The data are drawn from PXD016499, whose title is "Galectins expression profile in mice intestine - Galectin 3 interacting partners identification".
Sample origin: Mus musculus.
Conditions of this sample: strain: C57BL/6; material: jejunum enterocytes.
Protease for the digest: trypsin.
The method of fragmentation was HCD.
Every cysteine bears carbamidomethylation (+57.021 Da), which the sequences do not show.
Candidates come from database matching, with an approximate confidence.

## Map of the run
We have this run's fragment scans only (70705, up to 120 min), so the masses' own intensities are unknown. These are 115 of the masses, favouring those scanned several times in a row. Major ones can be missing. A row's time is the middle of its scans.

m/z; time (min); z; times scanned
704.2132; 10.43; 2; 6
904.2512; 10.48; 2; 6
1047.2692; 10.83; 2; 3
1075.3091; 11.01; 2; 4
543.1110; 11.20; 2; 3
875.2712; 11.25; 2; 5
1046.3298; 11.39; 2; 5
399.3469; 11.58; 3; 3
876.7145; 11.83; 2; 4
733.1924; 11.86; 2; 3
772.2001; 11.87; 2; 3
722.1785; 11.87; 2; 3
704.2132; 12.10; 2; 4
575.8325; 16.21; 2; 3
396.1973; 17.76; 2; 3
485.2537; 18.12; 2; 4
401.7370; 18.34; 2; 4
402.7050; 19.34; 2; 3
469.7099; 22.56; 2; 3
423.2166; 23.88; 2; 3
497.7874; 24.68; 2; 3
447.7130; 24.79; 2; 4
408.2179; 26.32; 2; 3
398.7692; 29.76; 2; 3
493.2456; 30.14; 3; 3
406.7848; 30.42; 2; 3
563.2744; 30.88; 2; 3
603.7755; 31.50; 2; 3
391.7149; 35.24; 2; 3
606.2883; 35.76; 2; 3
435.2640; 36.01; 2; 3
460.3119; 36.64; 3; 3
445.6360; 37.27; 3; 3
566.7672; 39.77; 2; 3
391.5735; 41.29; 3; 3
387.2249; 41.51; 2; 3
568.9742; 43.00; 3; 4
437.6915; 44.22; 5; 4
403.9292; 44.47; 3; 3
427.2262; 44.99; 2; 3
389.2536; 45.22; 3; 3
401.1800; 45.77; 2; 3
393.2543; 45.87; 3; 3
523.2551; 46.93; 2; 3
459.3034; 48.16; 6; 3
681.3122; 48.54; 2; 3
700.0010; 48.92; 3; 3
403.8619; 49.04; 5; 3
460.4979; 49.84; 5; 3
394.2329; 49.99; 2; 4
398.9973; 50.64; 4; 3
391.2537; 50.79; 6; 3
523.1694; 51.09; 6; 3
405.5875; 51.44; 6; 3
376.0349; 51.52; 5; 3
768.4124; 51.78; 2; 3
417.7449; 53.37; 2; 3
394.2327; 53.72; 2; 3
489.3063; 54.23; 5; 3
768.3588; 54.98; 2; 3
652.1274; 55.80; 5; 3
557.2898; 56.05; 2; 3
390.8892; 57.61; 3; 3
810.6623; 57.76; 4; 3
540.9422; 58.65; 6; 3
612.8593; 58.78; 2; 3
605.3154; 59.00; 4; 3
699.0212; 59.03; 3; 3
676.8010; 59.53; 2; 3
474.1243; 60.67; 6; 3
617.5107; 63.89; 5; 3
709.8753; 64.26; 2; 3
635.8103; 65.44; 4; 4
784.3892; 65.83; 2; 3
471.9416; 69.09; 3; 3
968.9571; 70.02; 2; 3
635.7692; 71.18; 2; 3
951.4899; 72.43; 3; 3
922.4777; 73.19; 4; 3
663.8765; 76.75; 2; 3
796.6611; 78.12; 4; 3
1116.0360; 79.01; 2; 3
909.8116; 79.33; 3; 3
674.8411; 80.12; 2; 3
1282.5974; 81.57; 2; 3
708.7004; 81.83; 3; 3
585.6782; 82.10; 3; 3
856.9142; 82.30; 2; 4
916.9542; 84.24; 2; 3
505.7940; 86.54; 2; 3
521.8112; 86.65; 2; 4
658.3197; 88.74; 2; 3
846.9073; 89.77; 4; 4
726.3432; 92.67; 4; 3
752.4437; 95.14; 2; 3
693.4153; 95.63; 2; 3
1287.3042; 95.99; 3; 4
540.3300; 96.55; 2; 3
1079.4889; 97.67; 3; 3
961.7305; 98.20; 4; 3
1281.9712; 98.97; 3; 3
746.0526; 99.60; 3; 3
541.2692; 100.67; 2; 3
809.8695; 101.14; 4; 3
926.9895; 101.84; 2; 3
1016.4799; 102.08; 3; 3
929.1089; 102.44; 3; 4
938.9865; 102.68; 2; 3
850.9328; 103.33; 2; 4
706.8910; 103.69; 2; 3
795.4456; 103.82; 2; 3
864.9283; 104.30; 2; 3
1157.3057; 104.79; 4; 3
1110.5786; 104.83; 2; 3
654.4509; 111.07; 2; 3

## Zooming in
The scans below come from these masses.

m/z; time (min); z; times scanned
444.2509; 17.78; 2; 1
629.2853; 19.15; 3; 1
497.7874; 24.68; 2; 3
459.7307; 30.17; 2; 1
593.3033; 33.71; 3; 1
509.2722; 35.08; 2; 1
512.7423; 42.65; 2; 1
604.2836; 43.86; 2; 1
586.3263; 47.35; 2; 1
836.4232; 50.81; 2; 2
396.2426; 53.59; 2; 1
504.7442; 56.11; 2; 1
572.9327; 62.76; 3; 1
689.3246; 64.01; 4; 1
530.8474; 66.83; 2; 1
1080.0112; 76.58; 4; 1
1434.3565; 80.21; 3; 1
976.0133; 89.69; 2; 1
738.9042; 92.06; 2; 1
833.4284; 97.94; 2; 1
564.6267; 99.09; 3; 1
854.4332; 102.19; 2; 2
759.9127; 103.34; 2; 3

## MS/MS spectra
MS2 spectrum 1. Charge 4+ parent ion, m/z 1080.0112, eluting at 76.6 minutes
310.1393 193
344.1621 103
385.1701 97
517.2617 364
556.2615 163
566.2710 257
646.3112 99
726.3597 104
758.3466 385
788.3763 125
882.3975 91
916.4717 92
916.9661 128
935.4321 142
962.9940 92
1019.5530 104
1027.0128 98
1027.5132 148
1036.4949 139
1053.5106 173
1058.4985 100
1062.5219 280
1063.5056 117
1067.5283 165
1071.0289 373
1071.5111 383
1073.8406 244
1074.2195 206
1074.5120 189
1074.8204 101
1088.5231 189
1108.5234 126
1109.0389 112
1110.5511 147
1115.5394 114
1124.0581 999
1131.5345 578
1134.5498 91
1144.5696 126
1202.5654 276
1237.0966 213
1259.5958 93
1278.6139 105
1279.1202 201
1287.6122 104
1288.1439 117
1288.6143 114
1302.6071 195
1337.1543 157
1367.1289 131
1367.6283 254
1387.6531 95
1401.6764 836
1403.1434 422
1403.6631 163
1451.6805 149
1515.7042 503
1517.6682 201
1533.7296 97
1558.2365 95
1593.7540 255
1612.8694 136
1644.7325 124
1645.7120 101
Peak assignments: 517.2617 is y5 | 646.3112 is y6 | 788.3763 is y8 | 1131.5345 is y11 | 566.2710 is y11^2+ | 1202.5654 is y12 | 1515.7042 is y15 | 758.3466 is y15^2+ | 1644.7325 is y16 | 1071.5111 is y21^2+ | 1387.6531 is y39^3+ | 916.4717 is b15^2+ | 1088.5231 is b19^2+ | 1124.0581 is b20^2+ | 1237.0966 is b22^2+ | 1287.6122 is b23^2+ | 1337.1543 is b24^2+ | 1401.6764 is b25^2+ | 1558.2365 is b28^2+ | 1593.7540 is b29^2+ | 1067.5283 is y11-64 | 1115.5394 is b20-17^2+ | 1278.6139 is b23-18^2+ | 1279.1202 is b23-17^2+ | 344.1621 is int(PVM[+15.9949]) | 385.1701 is int(PSEA) | 556.2615 is int(PETVE) | 916.9661 is b15^2+ isotope
First choice: RDLESLRDYVQSQLQGSEAAPETVEPSEAPVM[+15.9949]AAEPTGDK - 0.90

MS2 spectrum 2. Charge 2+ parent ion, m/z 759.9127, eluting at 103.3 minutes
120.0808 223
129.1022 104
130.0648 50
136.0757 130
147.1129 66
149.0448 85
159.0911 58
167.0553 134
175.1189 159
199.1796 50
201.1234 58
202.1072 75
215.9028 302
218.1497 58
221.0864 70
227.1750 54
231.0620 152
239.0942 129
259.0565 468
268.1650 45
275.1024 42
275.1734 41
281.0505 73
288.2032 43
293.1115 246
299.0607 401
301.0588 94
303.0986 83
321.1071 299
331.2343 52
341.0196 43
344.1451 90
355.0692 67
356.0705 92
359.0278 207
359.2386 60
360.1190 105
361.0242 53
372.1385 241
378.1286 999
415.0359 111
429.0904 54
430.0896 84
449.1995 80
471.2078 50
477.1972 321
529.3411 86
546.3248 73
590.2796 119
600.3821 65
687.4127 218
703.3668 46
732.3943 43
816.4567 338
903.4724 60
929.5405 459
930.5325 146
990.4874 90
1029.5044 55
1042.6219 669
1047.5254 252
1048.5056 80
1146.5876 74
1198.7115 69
Peak assignments: 175.1189 is y1 | 288.2032 is y2 | 359.2386 is y3 | 529.3411 is y5 | 600.3821 is y6 | 687.4127 is y7 | 816.4567 is y8 | 929.5405 is y9 | 1042.6219 is y10 | 1198.7115 is y12 | 321.1071 is b2 | 378.1286 is b3 | 477.1972 is b4 | 590.2796 is b5 | 703.3668 is b6 | 303.0986 is b2-18 | 360.1190 is b3-18 | 293.1115 is a2 | 449.1995 is a4 | 199.1796 is int(LL-28) | 227.1750 is int(LL) | 136.0757 is imm Y
First choice: [+42.0106]-DYGVLLESAGIALR - 0.75

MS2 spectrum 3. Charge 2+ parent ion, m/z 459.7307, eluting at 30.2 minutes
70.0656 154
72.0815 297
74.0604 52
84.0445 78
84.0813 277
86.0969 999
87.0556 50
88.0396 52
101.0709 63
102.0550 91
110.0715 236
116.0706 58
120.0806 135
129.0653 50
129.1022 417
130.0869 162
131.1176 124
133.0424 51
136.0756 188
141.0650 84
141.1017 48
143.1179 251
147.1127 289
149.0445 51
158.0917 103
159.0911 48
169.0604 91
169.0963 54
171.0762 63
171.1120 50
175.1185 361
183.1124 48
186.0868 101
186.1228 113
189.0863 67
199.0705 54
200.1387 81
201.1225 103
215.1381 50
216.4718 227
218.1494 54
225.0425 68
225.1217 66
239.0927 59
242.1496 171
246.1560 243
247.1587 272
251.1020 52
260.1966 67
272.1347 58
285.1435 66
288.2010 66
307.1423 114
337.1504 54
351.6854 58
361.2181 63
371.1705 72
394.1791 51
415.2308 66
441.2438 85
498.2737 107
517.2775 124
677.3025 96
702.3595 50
Peak assignments: 147.1127 is y1 | 307.1423 is y2 | 517.2775 is y4 | 677.3025 is y5 | 242.1496 is b2 | 129.1022 is y1-18 | 130.0869 is y1-17 | 225.1217 is b2-17 | 371.1705 is int(CPL) | 70.0656 is imm P | 84.0445 is imm Q-17 | 84.0813 is imm K-17 | 86.0969 is imm L/I | 101.0709 is imm Q | 133.0424 is imm C(cam)
First choice: IQCPLCK - 0.90

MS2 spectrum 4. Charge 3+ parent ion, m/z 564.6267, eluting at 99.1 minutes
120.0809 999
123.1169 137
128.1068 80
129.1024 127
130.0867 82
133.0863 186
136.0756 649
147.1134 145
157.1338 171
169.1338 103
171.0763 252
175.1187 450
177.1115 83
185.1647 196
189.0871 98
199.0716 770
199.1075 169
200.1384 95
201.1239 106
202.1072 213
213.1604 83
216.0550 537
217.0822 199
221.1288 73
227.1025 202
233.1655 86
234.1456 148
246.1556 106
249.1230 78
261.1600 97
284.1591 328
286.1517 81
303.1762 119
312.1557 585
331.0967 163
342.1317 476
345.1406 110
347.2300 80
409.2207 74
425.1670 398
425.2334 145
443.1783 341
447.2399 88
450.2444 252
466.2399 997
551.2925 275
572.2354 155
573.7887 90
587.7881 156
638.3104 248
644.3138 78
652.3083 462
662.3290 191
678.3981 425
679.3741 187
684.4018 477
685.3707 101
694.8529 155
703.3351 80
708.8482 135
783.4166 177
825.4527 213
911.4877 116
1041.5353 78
Peak assignments: 175.1187 is y1 | 246.1556 is y2 | 409.2207 is y3 | 466.2399 is y4 | 678.3981 is y6 | 825.4527 is y7 | 1041.5353 is y9 | 199.0716 is b2 | 312.1557 is b3 | 425.2334 is b4 | 171.0763 is a2 | 284.1591 is a3 | 185.1647 is int(IV-28) | 189.0871 is int(DT-28) | 199.1075 is int(PE-28) | 213.1604 is int(IV) | 217.0822 is int(DT) | 221.1288 is int(TF-28) | 227.1025 is int(PE) | 233.1655 is int(FI-28) | 249.1230 is int(TF) | 261.1600 is int(FI) | 342.1317 is int(PED) | 443.1783 is int(PEDT) | 120.0809 is imm F | 136.0756 is imm Y
First choice: [+26.0157]-DGLLPEDTFIVGYAR - 0.90

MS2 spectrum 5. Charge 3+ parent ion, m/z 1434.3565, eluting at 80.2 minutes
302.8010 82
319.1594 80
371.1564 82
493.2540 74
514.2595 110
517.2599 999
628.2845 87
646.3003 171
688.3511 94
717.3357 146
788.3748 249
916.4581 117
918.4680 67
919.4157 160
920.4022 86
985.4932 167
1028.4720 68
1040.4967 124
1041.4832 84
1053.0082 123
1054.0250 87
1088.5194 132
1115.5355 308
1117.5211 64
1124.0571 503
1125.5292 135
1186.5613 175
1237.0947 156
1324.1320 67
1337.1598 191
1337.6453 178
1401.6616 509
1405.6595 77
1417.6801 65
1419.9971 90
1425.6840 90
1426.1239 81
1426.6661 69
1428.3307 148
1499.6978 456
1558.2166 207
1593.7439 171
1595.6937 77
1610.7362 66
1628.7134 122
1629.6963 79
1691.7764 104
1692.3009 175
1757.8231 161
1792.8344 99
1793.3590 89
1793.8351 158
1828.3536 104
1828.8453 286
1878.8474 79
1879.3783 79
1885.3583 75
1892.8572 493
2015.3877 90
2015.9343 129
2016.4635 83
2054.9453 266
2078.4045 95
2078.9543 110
Relative to scan 1, the neutral mass is about 15.97 Da lighter. The peaks in common include that scan's b22^2+, b24^2+, b25^2+, b28^2+, b29^2+, y5, y6 and y8.
Peak assignments: 319.1594 is y3 | 517.2599 is y5 | 646.3003 is y6 | 717.3357 is y7 | 788.3748 is y8 | 919.4157 is y9 | 1115.5355 is y11 | 1186.5613 is y12 | 1499.6978 is y15 | 1628.7134 is y16 | 1828.8453 is y18 | 2054.9453 is y20 | 514.2595 is b4 | 985.4932 is b8 | 493.2540 is b8^2+ | 688.3511 is b11^2+ | 916.4581 is b15^2+ | 1053.0082 is b18^2+ | 1088.5194 is b19^2+ | 1124.0571 is b20^2+ | 1237.0947 is b22^2+ | 1337.1598 is b24^2+ | 1401.6616 is b25^2+ | 1558.2166 is b28^2+ | 1593.7439 is b29^2+ | 1792.8344 is b33^2+ | 1828.3536 is b34^2+ | 1892.8572 is b35^2+ | 628.2845 is y6-18 | 1610.7362 is y16-18 | 1885.3583 is y36-18^2+ | 1428.3307 is precursor-18^3+ | 371.1564 is int(PTGD)
First choice: RDLESLRDYVQSQLQGSEAAPETVEPSEAPVMAAEPTGDK - 0.90

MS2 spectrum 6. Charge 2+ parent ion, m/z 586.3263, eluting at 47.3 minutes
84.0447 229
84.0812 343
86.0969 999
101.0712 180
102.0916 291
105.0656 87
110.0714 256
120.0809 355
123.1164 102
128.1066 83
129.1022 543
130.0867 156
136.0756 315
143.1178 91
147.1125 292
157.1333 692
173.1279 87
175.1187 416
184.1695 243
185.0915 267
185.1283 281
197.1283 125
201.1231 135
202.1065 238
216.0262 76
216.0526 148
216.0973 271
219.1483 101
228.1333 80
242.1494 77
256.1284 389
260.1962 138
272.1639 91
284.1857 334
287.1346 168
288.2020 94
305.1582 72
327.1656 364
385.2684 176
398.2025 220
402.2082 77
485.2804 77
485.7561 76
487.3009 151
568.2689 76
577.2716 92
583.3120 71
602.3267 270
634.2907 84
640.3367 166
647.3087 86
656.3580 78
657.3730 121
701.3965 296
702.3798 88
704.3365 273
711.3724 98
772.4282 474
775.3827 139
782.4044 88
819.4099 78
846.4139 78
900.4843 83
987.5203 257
Peak assignments: 175.1187 is y1 | 288.2020 is y2 | 487.3009 is y4 | 602.3267 is y5 | 701.3965 is y6 | 772.4282 is y7 | 900.4843 is y8 | 987.5203 is y9 | 185.1283 is b2 | 272.1639 is b3 | 485.7561 is y9-17^2+ | 157.1333 is a2 | 287.1346 is int(SQA) | 84.0447 is imm Q-17 | 86.0969 is imm L/I | 101.0712 is imm Q
First choice: AISQAVDQALR - 0.99

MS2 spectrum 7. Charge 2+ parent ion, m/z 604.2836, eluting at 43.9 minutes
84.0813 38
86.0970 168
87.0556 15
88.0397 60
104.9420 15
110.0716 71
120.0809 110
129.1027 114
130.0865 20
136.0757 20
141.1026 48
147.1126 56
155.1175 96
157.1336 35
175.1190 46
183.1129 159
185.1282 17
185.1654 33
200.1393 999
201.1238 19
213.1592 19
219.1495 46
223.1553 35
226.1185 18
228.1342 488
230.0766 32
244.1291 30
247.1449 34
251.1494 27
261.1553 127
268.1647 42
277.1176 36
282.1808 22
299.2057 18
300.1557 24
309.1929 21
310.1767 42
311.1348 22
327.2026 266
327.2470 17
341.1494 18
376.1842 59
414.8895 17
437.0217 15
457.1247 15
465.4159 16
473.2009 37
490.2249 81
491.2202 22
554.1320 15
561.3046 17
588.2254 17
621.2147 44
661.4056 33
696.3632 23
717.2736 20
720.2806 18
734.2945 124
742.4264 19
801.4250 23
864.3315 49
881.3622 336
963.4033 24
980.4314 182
Peak assignments: 147.1126 is y1 | 261.1553 is y2 | 376.1842 is y3 | 490.2249 is y4 | 734.2945 is y6 | 881.3622 is y7 | 980.4314 is y8 | 228.1342 is b2 | 327.2026 is b3 | 129.1027 is y1-18 | 130.0865 is y1-17 | 244.1291 is y2-17 | 473.2009 is y4-17 | 588.2254 is y5-17 | 717.2736 is y6-17 | 864.3315 is y7-17 | 963.4033 is y8-17 | 309.1929 is b3-18 | 310.1767 is b3-17 | 87.0556 is a1 | 200.1393 is a2 | 299.2057 is a3 | 185.1654 is int(LV-28) | 213.1592 is int(LV) | 219.1495 is int(VF-28) | 230.0766 is int(DN) | 247.1449 is int(VF) | 277.1176 is int(FE) | 84.0813 is imm K-17 | 86.0970 is imm L/I | 88.0397 is imm D | 120.0809 is imm F
First choice: NLVFEDNDNK - 0.99

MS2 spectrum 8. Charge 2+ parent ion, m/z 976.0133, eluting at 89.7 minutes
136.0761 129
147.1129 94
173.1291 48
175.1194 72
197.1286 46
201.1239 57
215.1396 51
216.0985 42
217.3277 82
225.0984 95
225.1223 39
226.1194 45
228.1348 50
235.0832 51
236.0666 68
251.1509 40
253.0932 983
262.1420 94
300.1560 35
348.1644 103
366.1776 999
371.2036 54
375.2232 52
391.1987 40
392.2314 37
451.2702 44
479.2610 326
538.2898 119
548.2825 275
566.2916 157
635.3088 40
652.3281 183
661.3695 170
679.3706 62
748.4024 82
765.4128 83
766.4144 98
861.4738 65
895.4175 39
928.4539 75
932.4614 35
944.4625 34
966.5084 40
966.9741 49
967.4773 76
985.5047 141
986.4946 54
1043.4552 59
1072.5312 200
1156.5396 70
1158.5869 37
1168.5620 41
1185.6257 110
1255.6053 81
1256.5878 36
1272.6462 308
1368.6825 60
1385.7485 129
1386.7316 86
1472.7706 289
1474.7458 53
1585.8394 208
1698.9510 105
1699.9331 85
Peak assignments: 147.1129 is y1 | 262.1420 is y2 | 375.2232 is y3 | 538.2898 is y4 | 652.3281 is y5 | 765.4128 is y6 | 985.5047 is y8 | 1072.5312 is y9 | 1185.6257 is y10 | 1272.6462 is y11 | 1385.7485 is y12 | 1472.7706 is y13 | 1585.8394 is y14 | 1698.9510 is y15 | 253.0932 is b2 | 366.1776 is b3 | 479.2610 is b4 | 566.2916 is b5 | 679.3706 is b6 | 766.4144 is b7 | 966.5084 is b9 | 635.3088 is y5-17 | 967.4773 is y8-18 | 1255.6053 is y11-17 | 1368.6825 is y12-17 | 235.0832 is b2-18 | 348.1644 is b3-18 | 548.2825 is b5-18 | 661.3695 is b6-18 | 748.4024 is b7-18 | 861.4738 is b8-18 | 225.0984 is a2 | 451.2702 is a4 | 173.1291 is int(LS-28) | 201.1239 is int(LS) | 228.1348 is int(IN) | 251.1509 is int(HL) | 391.1987 is int(YIN) | 136.0761 is imm Y
First choice: DHLLSISLSGYINYLDK - 0.99

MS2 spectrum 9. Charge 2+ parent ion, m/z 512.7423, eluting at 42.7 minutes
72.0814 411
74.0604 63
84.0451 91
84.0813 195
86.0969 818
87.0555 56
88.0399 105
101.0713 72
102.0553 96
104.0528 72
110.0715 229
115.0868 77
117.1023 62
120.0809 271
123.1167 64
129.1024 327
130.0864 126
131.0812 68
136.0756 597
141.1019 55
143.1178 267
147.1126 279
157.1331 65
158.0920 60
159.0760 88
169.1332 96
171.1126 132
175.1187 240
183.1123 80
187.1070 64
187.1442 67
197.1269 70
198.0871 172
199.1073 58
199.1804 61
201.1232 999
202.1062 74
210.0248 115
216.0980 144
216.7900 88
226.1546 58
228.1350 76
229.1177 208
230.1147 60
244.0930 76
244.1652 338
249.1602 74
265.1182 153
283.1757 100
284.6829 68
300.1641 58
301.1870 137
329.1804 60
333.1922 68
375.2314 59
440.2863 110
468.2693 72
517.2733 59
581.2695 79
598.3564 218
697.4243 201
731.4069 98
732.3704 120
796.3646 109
Peak assignments: 147.1126 is y1 | 333.1922 is y2 | 581.2695 is y4 | 796.3646 is y6 | 229.1177 is b2 | 129.1024 is y1-18 | 130.0864 is y1-17 | 517.2733 is y4-64 | 732.3704 is y6-64 | 88.0399 is a1 | 201.1232 is a2 | 74.0604 is imm T | 84.0451 is imm Q-17 | 84.0813 is imm K-17 | 86.0969 is imm L/I | 101.0713 is imm Q | 104.0528 is imm M
First choice: DLSQTM[+15.9949]WK - 0.98
Apparently also in the isolation window: GTGIVSAPVPK, 2+, precursor 513.30. Ions: 159.0760 is b2 | 216.0980 is b3 | 244.1652 is y2 | 329.1804 is b4 | 440.2863 is y4 | 598.3564 is y6 | 697.4243 is y7

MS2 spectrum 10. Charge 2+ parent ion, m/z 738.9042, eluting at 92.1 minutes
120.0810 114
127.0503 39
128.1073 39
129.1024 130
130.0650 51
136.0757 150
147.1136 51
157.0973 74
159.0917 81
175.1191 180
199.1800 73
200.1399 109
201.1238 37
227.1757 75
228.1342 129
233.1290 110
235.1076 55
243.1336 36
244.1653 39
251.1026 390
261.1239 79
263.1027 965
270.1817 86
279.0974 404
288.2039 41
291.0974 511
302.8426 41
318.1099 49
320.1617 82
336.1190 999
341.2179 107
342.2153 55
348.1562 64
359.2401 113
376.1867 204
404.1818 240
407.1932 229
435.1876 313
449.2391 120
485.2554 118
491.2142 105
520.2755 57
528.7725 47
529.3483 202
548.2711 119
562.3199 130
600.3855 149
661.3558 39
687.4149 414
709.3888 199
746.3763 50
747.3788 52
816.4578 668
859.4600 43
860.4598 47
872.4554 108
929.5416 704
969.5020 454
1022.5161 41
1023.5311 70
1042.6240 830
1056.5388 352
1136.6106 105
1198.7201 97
Peak assignments: 175.1191 is y1 | 288.2039 is y2 | 359.2401 is y3 | 529.3483 is y5 | 600.3855 is y6 | 687.4149 is y7 | 816.4578 is y8 | 929.5416 is y9 | 1042.6240 is y10 | 1198.7201 is y12 | 279.0974 is b2 | 336.1190 is b3 | 435.1876 is b4 | 548.2711 is b5 | 661.3558 is b6 | 342.2153 is y3-17 | 318.1099 is b3-18 | 251.1026 is a2 | 407.1932 is a4 | 520.2755 is a5 | 129.1024 is int(GV-28) | 157.0973 is int(GV) | 199.1800 is int(LL-28) | 227.1757 is int(LL) | 243.1336 is int(LE) | 270.1817 is int(GVL) | 320.1617 is int(YGV) | 136.0757 is imm Y
First choice: DYGVLLESAGIALR - 0.99

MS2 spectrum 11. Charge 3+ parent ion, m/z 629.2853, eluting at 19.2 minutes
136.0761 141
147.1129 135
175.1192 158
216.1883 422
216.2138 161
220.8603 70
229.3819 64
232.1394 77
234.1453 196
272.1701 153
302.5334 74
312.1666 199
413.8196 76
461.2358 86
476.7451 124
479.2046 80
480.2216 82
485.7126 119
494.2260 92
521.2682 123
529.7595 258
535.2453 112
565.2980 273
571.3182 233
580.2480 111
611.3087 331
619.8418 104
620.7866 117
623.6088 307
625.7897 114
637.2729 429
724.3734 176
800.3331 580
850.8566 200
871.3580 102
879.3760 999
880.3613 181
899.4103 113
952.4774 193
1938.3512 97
Peak assignments: 175.1192 is y1 | 232.1394 is y2 | 479.2046 is y4 | 580.2480 is y5 | 637.2729 is y6 | 800.3331 is y7 | 899.4103 is y8 | 850.8566 is y15^2+ | 879.3760 is y16^2+ | 494.2260 is b9^2+ | 485.7126 is b9-17^2+ | 535.2453 is b10-17^2+ | 623.6088 is precursor-17^3+ | 136.0761 is imm Y
First choice: KGGCNRGEQVYGTCSGR - 0.99

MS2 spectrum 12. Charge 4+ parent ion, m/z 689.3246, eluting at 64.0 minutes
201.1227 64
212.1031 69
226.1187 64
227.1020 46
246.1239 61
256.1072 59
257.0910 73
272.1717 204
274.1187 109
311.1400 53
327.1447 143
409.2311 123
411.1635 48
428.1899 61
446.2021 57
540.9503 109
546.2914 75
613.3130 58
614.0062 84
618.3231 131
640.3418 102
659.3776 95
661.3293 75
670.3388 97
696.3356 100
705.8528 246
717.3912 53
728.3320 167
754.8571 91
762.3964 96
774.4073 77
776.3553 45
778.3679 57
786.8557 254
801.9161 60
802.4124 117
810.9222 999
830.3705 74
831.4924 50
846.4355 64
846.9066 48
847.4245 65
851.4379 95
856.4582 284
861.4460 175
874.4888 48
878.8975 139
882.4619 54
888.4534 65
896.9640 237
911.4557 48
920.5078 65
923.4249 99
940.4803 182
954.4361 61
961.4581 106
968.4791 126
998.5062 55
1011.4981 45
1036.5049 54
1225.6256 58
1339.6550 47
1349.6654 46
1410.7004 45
Peak assignments: 661.3293 is y5 | 776.3553 is y6 | 923.4249 is y7 | 1036.5049 is y8 | 786.8557 is y12^2+ | 830.3705 is y13^2+ | 878.8975 is y14^2+ | 640.3418 is b6 | 851.4379 is b8 | 998.5062 is b9 | 754.8571 is y12-64^2+ | 696.3356 is b13-17^2+
First choice: ASQKPQPNFPSPEYM[+15.9949]IFDHEFTK - 0.90

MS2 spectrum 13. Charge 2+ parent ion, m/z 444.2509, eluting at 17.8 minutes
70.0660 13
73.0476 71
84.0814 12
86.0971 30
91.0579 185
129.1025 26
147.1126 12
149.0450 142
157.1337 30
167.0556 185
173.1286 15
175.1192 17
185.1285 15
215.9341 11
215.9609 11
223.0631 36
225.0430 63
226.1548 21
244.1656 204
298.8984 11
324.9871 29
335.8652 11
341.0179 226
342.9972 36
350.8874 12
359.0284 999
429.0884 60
Peak assignments: -
First choice: no reliable match

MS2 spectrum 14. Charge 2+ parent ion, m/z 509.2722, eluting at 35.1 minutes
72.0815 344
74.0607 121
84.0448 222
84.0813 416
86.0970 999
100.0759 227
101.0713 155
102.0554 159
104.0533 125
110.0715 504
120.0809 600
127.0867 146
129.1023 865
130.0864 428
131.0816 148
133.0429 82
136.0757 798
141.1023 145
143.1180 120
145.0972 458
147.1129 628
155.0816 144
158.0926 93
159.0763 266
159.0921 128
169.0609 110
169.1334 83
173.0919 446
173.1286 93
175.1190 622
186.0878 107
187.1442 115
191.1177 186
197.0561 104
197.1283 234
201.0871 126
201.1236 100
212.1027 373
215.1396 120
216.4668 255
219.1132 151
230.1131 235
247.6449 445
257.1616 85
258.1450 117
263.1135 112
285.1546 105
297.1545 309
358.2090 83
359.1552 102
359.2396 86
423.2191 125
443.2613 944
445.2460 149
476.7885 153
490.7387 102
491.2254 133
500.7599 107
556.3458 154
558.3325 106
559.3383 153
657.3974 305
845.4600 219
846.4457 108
Peak assignments: 147.1129 is y1 | 443.2613 is y4 | 556.3458 is y5 | 657.3974 is y6 | 845.4600 is y8 | 173.0919 is b2 | 230.1131 is b3 | 129.1023 is y1-18 | 130.0864 is y1-17 | 257.1616 is y2-18 | 258.1450 is y2-17 | 155.0816 is b2-18 | 212.1027 is b3-18 | 145.0972 is a2 | 500.7599 is precursor-17^2+ | 297.1545 is int(PAQ) | 74.0607 is imm T | 84.0448 is imm Q-17 | 84.0813 is imm K-17 | 86.0970 is imm L/I | 101.0713 is imm Q | 104.0533 is imm M
First choice: ATGMTLPAQK - 0.99

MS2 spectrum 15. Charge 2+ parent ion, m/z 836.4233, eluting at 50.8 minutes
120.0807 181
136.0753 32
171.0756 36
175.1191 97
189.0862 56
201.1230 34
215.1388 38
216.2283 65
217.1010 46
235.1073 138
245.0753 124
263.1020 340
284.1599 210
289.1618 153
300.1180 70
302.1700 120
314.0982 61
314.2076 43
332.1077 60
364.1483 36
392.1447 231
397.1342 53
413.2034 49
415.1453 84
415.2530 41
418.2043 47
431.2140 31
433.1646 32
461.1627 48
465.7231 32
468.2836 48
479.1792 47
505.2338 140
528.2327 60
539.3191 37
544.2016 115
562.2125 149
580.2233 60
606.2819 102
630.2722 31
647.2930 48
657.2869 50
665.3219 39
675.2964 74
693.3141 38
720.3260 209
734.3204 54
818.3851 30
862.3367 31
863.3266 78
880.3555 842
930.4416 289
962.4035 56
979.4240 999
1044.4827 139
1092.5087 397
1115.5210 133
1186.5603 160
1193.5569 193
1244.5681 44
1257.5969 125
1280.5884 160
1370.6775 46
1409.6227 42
Peak assignments: 175.1191 is y1 | 647.2930 is y5 | 734.3204 is y6 | 930.4416 is y8 | 465.7231 is y8^2+ | 1044.4827 is y9 | 1115.5210 is y10 | 1186.5603 is y11 | 1257.5969 is y12 | 1370.6775 is y13 | 189.0862 is b2 | 302.1700 is b3 | 415.2530 is b4 | 171.0756 is b2-18 | 284.1599 is b3-18 | 468.2836 is b5-18 | 539.3191 is b6-18 | 314.2076 is int(SIL) | 136.0753 is imm Y
First choice: TSILAAANPVSGHYDR - 0.99
Apparently also in the isolation window: FDESTIVCNTSEGGR, 2+, precursor 836.37. Ions: 263.1020 is b2 | 289.1618 is y3 | 392.1447 is b3 | 418.2043 is y4 | 479.1792 is b4 | 505.2338 is y5 | 580.2233 is b5 | 606.2819 is y6 | 720.3260 is y7 | 880.3555 is y8 | 979.4240 is y9 | 1092.5087 is y10 | 1193.5569 is y11 | 1280.5884 is y12 | 1409.6227 is y13

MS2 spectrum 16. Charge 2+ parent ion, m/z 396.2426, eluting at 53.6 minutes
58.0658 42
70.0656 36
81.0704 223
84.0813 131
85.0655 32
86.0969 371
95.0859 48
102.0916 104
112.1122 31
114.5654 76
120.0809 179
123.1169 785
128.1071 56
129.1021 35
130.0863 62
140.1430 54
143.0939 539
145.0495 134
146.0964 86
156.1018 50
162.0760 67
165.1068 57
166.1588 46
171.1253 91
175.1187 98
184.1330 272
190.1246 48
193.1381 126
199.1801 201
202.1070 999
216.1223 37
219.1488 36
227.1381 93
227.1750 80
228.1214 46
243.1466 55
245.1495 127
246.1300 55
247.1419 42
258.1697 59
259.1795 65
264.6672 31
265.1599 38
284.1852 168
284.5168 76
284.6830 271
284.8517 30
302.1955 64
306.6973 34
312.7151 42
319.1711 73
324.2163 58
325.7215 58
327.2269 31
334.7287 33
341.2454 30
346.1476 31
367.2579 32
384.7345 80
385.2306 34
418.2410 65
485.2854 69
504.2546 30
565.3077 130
Peak assignments: 175.1187 is y1 | 319.1711 is y3 | 418.2410 is y4 | 565.3077 is y5 | 227.1750 is b2 | 199.1801 is a2 | 86.0969 is imm L/I | 120.0809 is imm F
First choice: LLFVGSR - 0.95

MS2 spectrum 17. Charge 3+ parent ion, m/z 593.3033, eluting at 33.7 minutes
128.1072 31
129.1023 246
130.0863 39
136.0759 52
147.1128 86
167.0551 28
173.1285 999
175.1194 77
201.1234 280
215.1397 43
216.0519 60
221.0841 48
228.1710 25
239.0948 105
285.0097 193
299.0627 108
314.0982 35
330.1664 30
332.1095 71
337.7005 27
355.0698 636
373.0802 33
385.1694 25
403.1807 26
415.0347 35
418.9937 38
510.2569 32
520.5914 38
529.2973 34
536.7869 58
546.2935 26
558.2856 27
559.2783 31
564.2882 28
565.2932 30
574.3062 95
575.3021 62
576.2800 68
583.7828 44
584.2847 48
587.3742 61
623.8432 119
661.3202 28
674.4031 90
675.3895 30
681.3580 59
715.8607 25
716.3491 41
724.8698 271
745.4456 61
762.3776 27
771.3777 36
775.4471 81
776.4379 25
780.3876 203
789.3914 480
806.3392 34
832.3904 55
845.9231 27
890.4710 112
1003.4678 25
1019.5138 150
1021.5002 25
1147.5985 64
Peak assignments: 147.1128 is y1 | 674.4031 is y6 | 337.7005 is y6^2+ | 775.4471 is y7 | 890.4710 is y8 | 1019.5138 is y9 | 510.2569 is y9^2+ | 1147.5985 is y10 | 574.3062 is y10^2+ | 623.8432 is y11^2+ | 681.3580 is y12^2+ | 724.8698 is y13^2+ | 789.3914 is y14^2+ | 845.9231 is y15^2+ | 564.2882 is y15^3+ | 201.1234 is b2 | 330.1664 is b3 | 1003.4678 is b9 | 129.1023 is y1-18 | 130.0863 is y1-17 | 565.2932 is y10-18^2+ | 715.8607 is y13-18^2+ | 716.3491 is y13-17^2+ | 780.3876 is y14-18^2+ | 173.1285 is a2 | 228.1710 is int(VK) | 314.0982 is int(ESD-18) | 332.1095 is int(ESD)
First choice: SLESDVKEDTSGNLRK - 0.99

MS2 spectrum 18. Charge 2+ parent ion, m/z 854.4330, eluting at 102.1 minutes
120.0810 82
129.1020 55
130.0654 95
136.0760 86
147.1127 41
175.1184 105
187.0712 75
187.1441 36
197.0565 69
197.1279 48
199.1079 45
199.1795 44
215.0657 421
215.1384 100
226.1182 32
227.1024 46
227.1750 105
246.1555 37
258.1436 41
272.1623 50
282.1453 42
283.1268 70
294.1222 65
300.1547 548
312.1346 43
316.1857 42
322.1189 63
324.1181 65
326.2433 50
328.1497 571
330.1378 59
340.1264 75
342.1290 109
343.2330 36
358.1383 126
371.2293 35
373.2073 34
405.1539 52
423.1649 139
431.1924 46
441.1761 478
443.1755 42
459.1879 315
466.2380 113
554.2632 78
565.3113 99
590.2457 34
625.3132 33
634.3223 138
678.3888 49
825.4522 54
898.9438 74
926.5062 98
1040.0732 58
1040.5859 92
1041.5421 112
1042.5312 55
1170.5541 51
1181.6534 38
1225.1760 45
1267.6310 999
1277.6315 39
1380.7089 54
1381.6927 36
Compared with scan 4, this peptide measures about 15.99 Da heavier. Shared peaks include that scan's y1, y2, y4, y6, y7 and y9. Shifted by that mass: that scan's b2 to 215.0657, b3 to 328.1497.
Peak assignments: 175.1184 is y1 | 246.1555 is y2 | 466.2380 is y4 | 565.3113 is y5 | 678.3888 is y6 | 825.4522 is y7 | 926.5062 is y8 | 1041.5421 is y9 | 1267.6310 is y11 | 634.3223 is y11^2+ | 1380.7089 is y12 | 215.0657 is b2 | 328.1497 is b3 | 625.3132 is y11-18^2+ | 197.0565 is b2-18 | 187.0712 is a2 | 300.1547 is a3 | 199.1079 is int(PE-28) | 199.1795 is int(LL-28) | 227.1024 is int(PE) | 227.1750 is int(LL) | 324.1181 is int(PED-18) | 342.1290 is int(PED) | 443.1755 is int(PEDT) | 590.2457 is int(PEDTF) | 120.0810 is imm F | 136.0760 is imm Y
First choice: [+42.0106]-DGLLPEDTFIVGYAR - 0.85

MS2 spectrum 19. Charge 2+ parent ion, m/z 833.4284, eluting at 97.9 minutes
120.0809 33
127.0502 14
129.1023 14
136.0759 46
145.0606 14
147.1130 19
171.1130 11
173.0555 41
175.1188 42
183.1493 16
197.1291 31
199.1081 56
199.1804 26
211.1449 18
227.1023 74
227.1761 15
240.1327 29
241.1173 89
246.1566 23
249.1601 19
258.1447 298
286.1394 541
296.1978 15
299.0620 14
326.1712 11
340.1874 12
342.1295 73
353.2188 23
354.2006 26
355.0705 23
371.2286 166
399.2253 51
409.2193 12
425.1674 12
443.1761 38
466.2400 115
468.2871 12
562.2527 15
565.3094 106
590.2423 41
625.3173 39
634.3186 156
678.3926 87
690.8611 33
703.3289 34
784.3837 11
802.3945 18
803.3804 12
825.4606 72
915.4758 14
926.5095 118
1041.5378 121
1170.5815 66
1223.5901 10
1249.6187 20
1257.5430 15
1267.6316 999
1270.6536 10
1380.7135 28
Against scan 4, this peptide measures about 26.02 Da lighter. Shared peaks include scan 4's y1, y2, y3, y4, y6, y7 and y9. Shifted by that mass: that scan's b2 to 173.0555, b3 to 286.1394, b4 to 399.2253.
Peak assignments: 175.1188 is y1 | 246.1566 is y2 | 409.2193 is y3 | 466.2400 is y4 | 565.3094 is y5 | 678.3926 is y6 | 825.4606 is y7 | 926.5095 is y8 | 1041.5378 is y9 | 1170.5815 is y10 | 1267.6316 is y11 | 634.3186 is y11^2+ | 1380.7135 is y12 | 690.8611 is y12^2+ | 173.0555 is b2 | 286.1394 is b3 | 399.2253 is b4 | 625.3173 is b6 | 1249.6187 is y11-18 | 145.0606 is a2 | 258.1447 is a3 | 371.2286 is a4 | 171.1130 is int(GL) | 183.1493 is int(LP-28) | 199.1081 is int(PE-28) | 199.1804 is int(LL-28) | 211.1449 is int(LP) | 227.1023 is int(PE) | 227.1761 is int(LL) | 340.1874 is int(LPE) | 342.1295 is int(PED) | 443.1761 is int(PEDT) | 590.2423 is int(PEDTF) | 703.3289 is int(PEDTFI) | 120.0809 is imm F | 136.0759 is imm Y
First choice: DGLLPEDTFIVGYAR - 0.99

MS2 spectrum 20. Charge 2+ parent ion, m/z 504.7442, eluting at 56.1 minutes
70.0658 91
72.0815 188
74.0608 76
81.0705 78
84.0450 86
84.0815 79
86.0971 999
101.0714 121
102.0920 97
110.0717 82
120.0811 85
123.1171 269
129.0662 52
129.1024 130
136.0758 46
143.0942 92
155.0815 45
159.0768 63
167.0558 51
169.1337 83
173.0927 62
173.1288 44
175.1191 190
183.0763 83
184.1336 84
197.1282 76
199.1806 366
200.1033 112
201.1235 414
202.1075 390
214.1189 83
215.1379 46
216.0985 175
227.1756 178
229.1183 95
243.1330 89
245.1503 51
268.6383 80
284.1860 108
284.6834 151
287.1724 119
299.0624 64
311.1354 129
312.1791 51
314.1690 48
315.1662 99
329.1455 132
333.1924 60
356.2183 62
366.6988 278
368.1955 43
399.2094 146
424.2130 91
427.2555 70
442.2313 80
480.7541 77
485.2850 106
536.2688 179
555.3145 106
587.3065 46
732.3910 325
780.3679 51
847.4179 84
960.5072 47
Against scan 9, this peptide measures about 16.00 Da lighter. Recurring here: scan 9's b2 and y2. Moved by the same mass: scan 9's y6 to 780.3679.
Peak assignments: 333.1924 is y2 | 780.3679 is y6 | 229.1183 is b2 | 129.1024 is y1-18 | 201.1235 is a2 | 74.0608 is imm T | 84.0450 is imm Q-17 | 84.0815 is imm K-17 | 86.0971 is imm L/I | 101.0714 is imm Q
First choice: DLSQTMWK - 0.70
Apparently also in the isolation window: LLEAQIATGGVIDPVHSHR, 4+, precursor 504.03. Ions: 175.1191 is y1 | 227.1756 is b2 | 312.1791 is y2 | 356.2183 is b3 | 399.2094 is y3 | 427.2555 is b4 | 536.2688 is y4 | 555.3145 is b5 | 732.3910 is y6 | 847.4179 is y7 | 960.5072 is y8

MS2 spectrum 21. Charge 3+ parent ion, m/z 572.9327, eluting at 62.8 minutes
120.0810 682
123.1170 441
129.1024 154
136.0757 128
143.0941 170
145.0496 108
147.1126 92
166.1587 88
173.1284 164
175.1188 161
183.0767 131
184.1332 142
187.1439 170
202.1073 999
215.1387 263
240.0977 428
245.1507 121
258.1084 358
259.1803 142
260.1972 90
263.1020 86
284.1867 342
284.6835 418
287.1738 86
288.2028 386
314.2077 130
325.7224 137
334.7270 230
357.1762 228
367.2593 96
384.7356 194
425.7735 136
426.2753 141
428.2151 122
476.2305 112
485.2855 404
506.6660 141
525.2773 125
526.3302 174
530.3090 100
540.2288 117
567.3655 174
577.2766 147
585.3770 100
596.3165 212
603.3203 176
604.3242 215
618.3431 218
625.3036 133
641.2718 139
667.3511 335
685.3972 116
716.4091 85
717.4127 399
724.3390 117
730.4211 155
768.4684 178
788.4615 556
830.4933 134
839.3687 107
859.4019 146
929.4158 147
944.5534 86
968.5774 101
Peak assignments: 175.1188 is y1 | 540.2288 is y4 | 641.2718 is y5 | 525.2773 is b5 | 596.3165 is b6 | 667.3511 is b7 | 476.2305 is y4-64 | 577.2766 is y5-64 | 724.3390 is y6-64 | 839.3687 is y7-64 | 120.0810 is imm F
First choice: GRPDVAAFDFTSM[+15.9949]MR - 0.50; GRPDVAAFDFTSMM[+15.9949]R - 0.35
Positional isomers that this scan does not fully resolve.
Apparently also in the isolation window: TLVLIGASGVGR, 2+, precursor 571.85. Ions: 215.1387 is b2 | 314.2077 is b3 | 603.3203 is y7 | 716.4091 is y8 | 968.5774 is b11

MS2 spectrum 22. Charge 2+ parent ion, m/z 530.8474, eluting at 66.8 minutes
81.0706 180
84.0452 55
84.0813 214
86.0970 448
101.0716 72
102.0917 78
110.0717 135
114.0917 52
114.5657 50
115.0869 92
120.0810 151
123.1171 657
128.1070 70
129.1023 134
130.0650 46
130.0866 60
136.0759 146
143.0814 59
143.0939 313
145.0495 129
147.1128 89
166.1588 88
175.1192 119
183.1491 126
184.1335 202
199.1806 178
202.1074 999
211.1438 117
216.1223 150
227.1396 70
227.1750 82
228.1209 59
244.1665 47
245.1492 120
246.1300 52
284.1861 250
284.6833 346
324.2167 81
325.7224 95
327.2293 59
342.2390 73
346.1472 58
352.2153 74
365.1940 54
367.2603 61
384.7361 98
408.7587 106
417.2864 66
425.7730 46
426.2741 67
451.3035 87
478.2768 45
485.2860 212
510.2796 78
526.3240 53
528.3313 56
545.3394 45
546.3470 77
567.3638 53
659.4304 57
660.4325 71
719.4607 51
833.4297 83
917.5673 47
Peak assignments: -
First choice: unknown

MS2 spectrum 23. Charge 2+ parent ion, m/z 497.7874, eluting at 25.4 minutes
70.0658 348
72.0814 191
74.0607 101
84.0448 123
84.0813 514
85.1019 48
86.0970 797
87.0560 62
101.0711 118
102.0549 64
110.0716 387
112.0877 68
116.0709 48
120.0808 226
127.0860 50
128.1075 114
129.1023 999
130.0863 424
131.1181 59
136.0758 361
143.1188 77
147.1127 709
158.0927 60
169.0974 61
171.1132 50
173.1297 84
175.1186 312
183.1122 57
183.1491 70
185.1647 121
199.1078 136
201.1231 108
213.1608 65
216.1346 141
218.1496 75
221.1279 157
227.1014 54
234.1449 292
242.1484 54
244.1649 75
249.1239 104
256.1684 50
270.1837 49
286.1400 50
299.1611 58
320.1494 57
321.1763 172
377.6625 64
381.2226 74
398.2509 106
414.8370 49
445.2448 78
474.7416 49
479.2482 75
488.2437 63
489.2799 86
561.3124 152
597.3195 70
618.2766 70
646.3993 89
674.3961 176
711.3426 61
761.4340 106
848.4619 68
Peak assignments: 147.1127 is y1 | 234.1449 is y2 | 321.1763 is y3 | 597.3195 is y5 | 299.1611 is y5^2+ | 398.2509 is b3 | 561.3124 is b4 | 674.3961 is b5 | 761.4340 is b6 | 381.2226 is b6^2+ | 848.4619 is b7 | 129.1023 is y1-18 | 130.0863 is y1-17 | 216.1346 is y2-18 | 646.3993 is a5 | 489.2799 is precursor-17^2+ | 84.0448 is imm Q-17 | 84.0813 is imm K-17 | 86.0970 is imm L/I | 101.0711 is imm Q | 112.0877 is imm R-17 | 136.0758 is imm Y
First choice: RLQYLSSK - 0.98

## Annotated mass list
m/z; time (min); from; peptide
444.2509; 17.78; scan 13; no label
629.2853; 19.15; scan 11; KGGCNRGEQVYGTCSGR
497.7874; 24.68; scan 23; RLQYLSSK
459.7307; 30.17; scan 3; IQCPLCK
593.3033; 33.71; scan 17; SLESDVKEDTSGNLRK
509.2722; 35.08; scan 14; ATGMTLPAQK
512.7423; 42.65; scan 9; DLSQTM[+15.9949]WK
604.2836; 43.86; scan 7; NLVFEDNDNK
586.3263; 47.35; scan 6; AISQAVDQALR
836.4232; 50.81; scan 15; TSILAAANPVSGHYDR
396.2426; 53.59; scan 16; LLFVGSR
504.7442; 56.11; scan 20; DLSQTMWK (uncertain)
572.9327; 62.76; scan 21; GRPDVAAFDFTSM[+15.9949]MR (site uncertain)
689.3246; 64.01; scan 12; ASQKPQPNFPSPEYM[+15.9949]IFDHEFTK
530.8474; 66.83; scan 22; no label
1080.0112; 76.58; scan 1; RDLESLRDYVQSQLQGSEAAPETVEPSEAPVM[+15.9949]AAEPTGDK
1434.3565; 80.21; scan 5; RDLESLRDYVQSQLQGSEAAPETVEPSEAPVMAAEPTGDK
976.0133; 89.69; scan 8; DHLLSISLSGYINYLDK
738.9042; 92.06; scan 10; DYGVLLESAGIALR
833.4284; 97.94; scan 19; DGLLPEDTFIVGYAR
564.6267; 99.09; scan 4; [+26.0157]-DGLLPEDTFIVGYAR
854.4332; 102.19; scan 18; [+42.0106]-DGLLPEDTFIVGYAR
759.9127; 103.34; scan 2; [+42.0106]-DYGVLLESAGIALR (uncertain)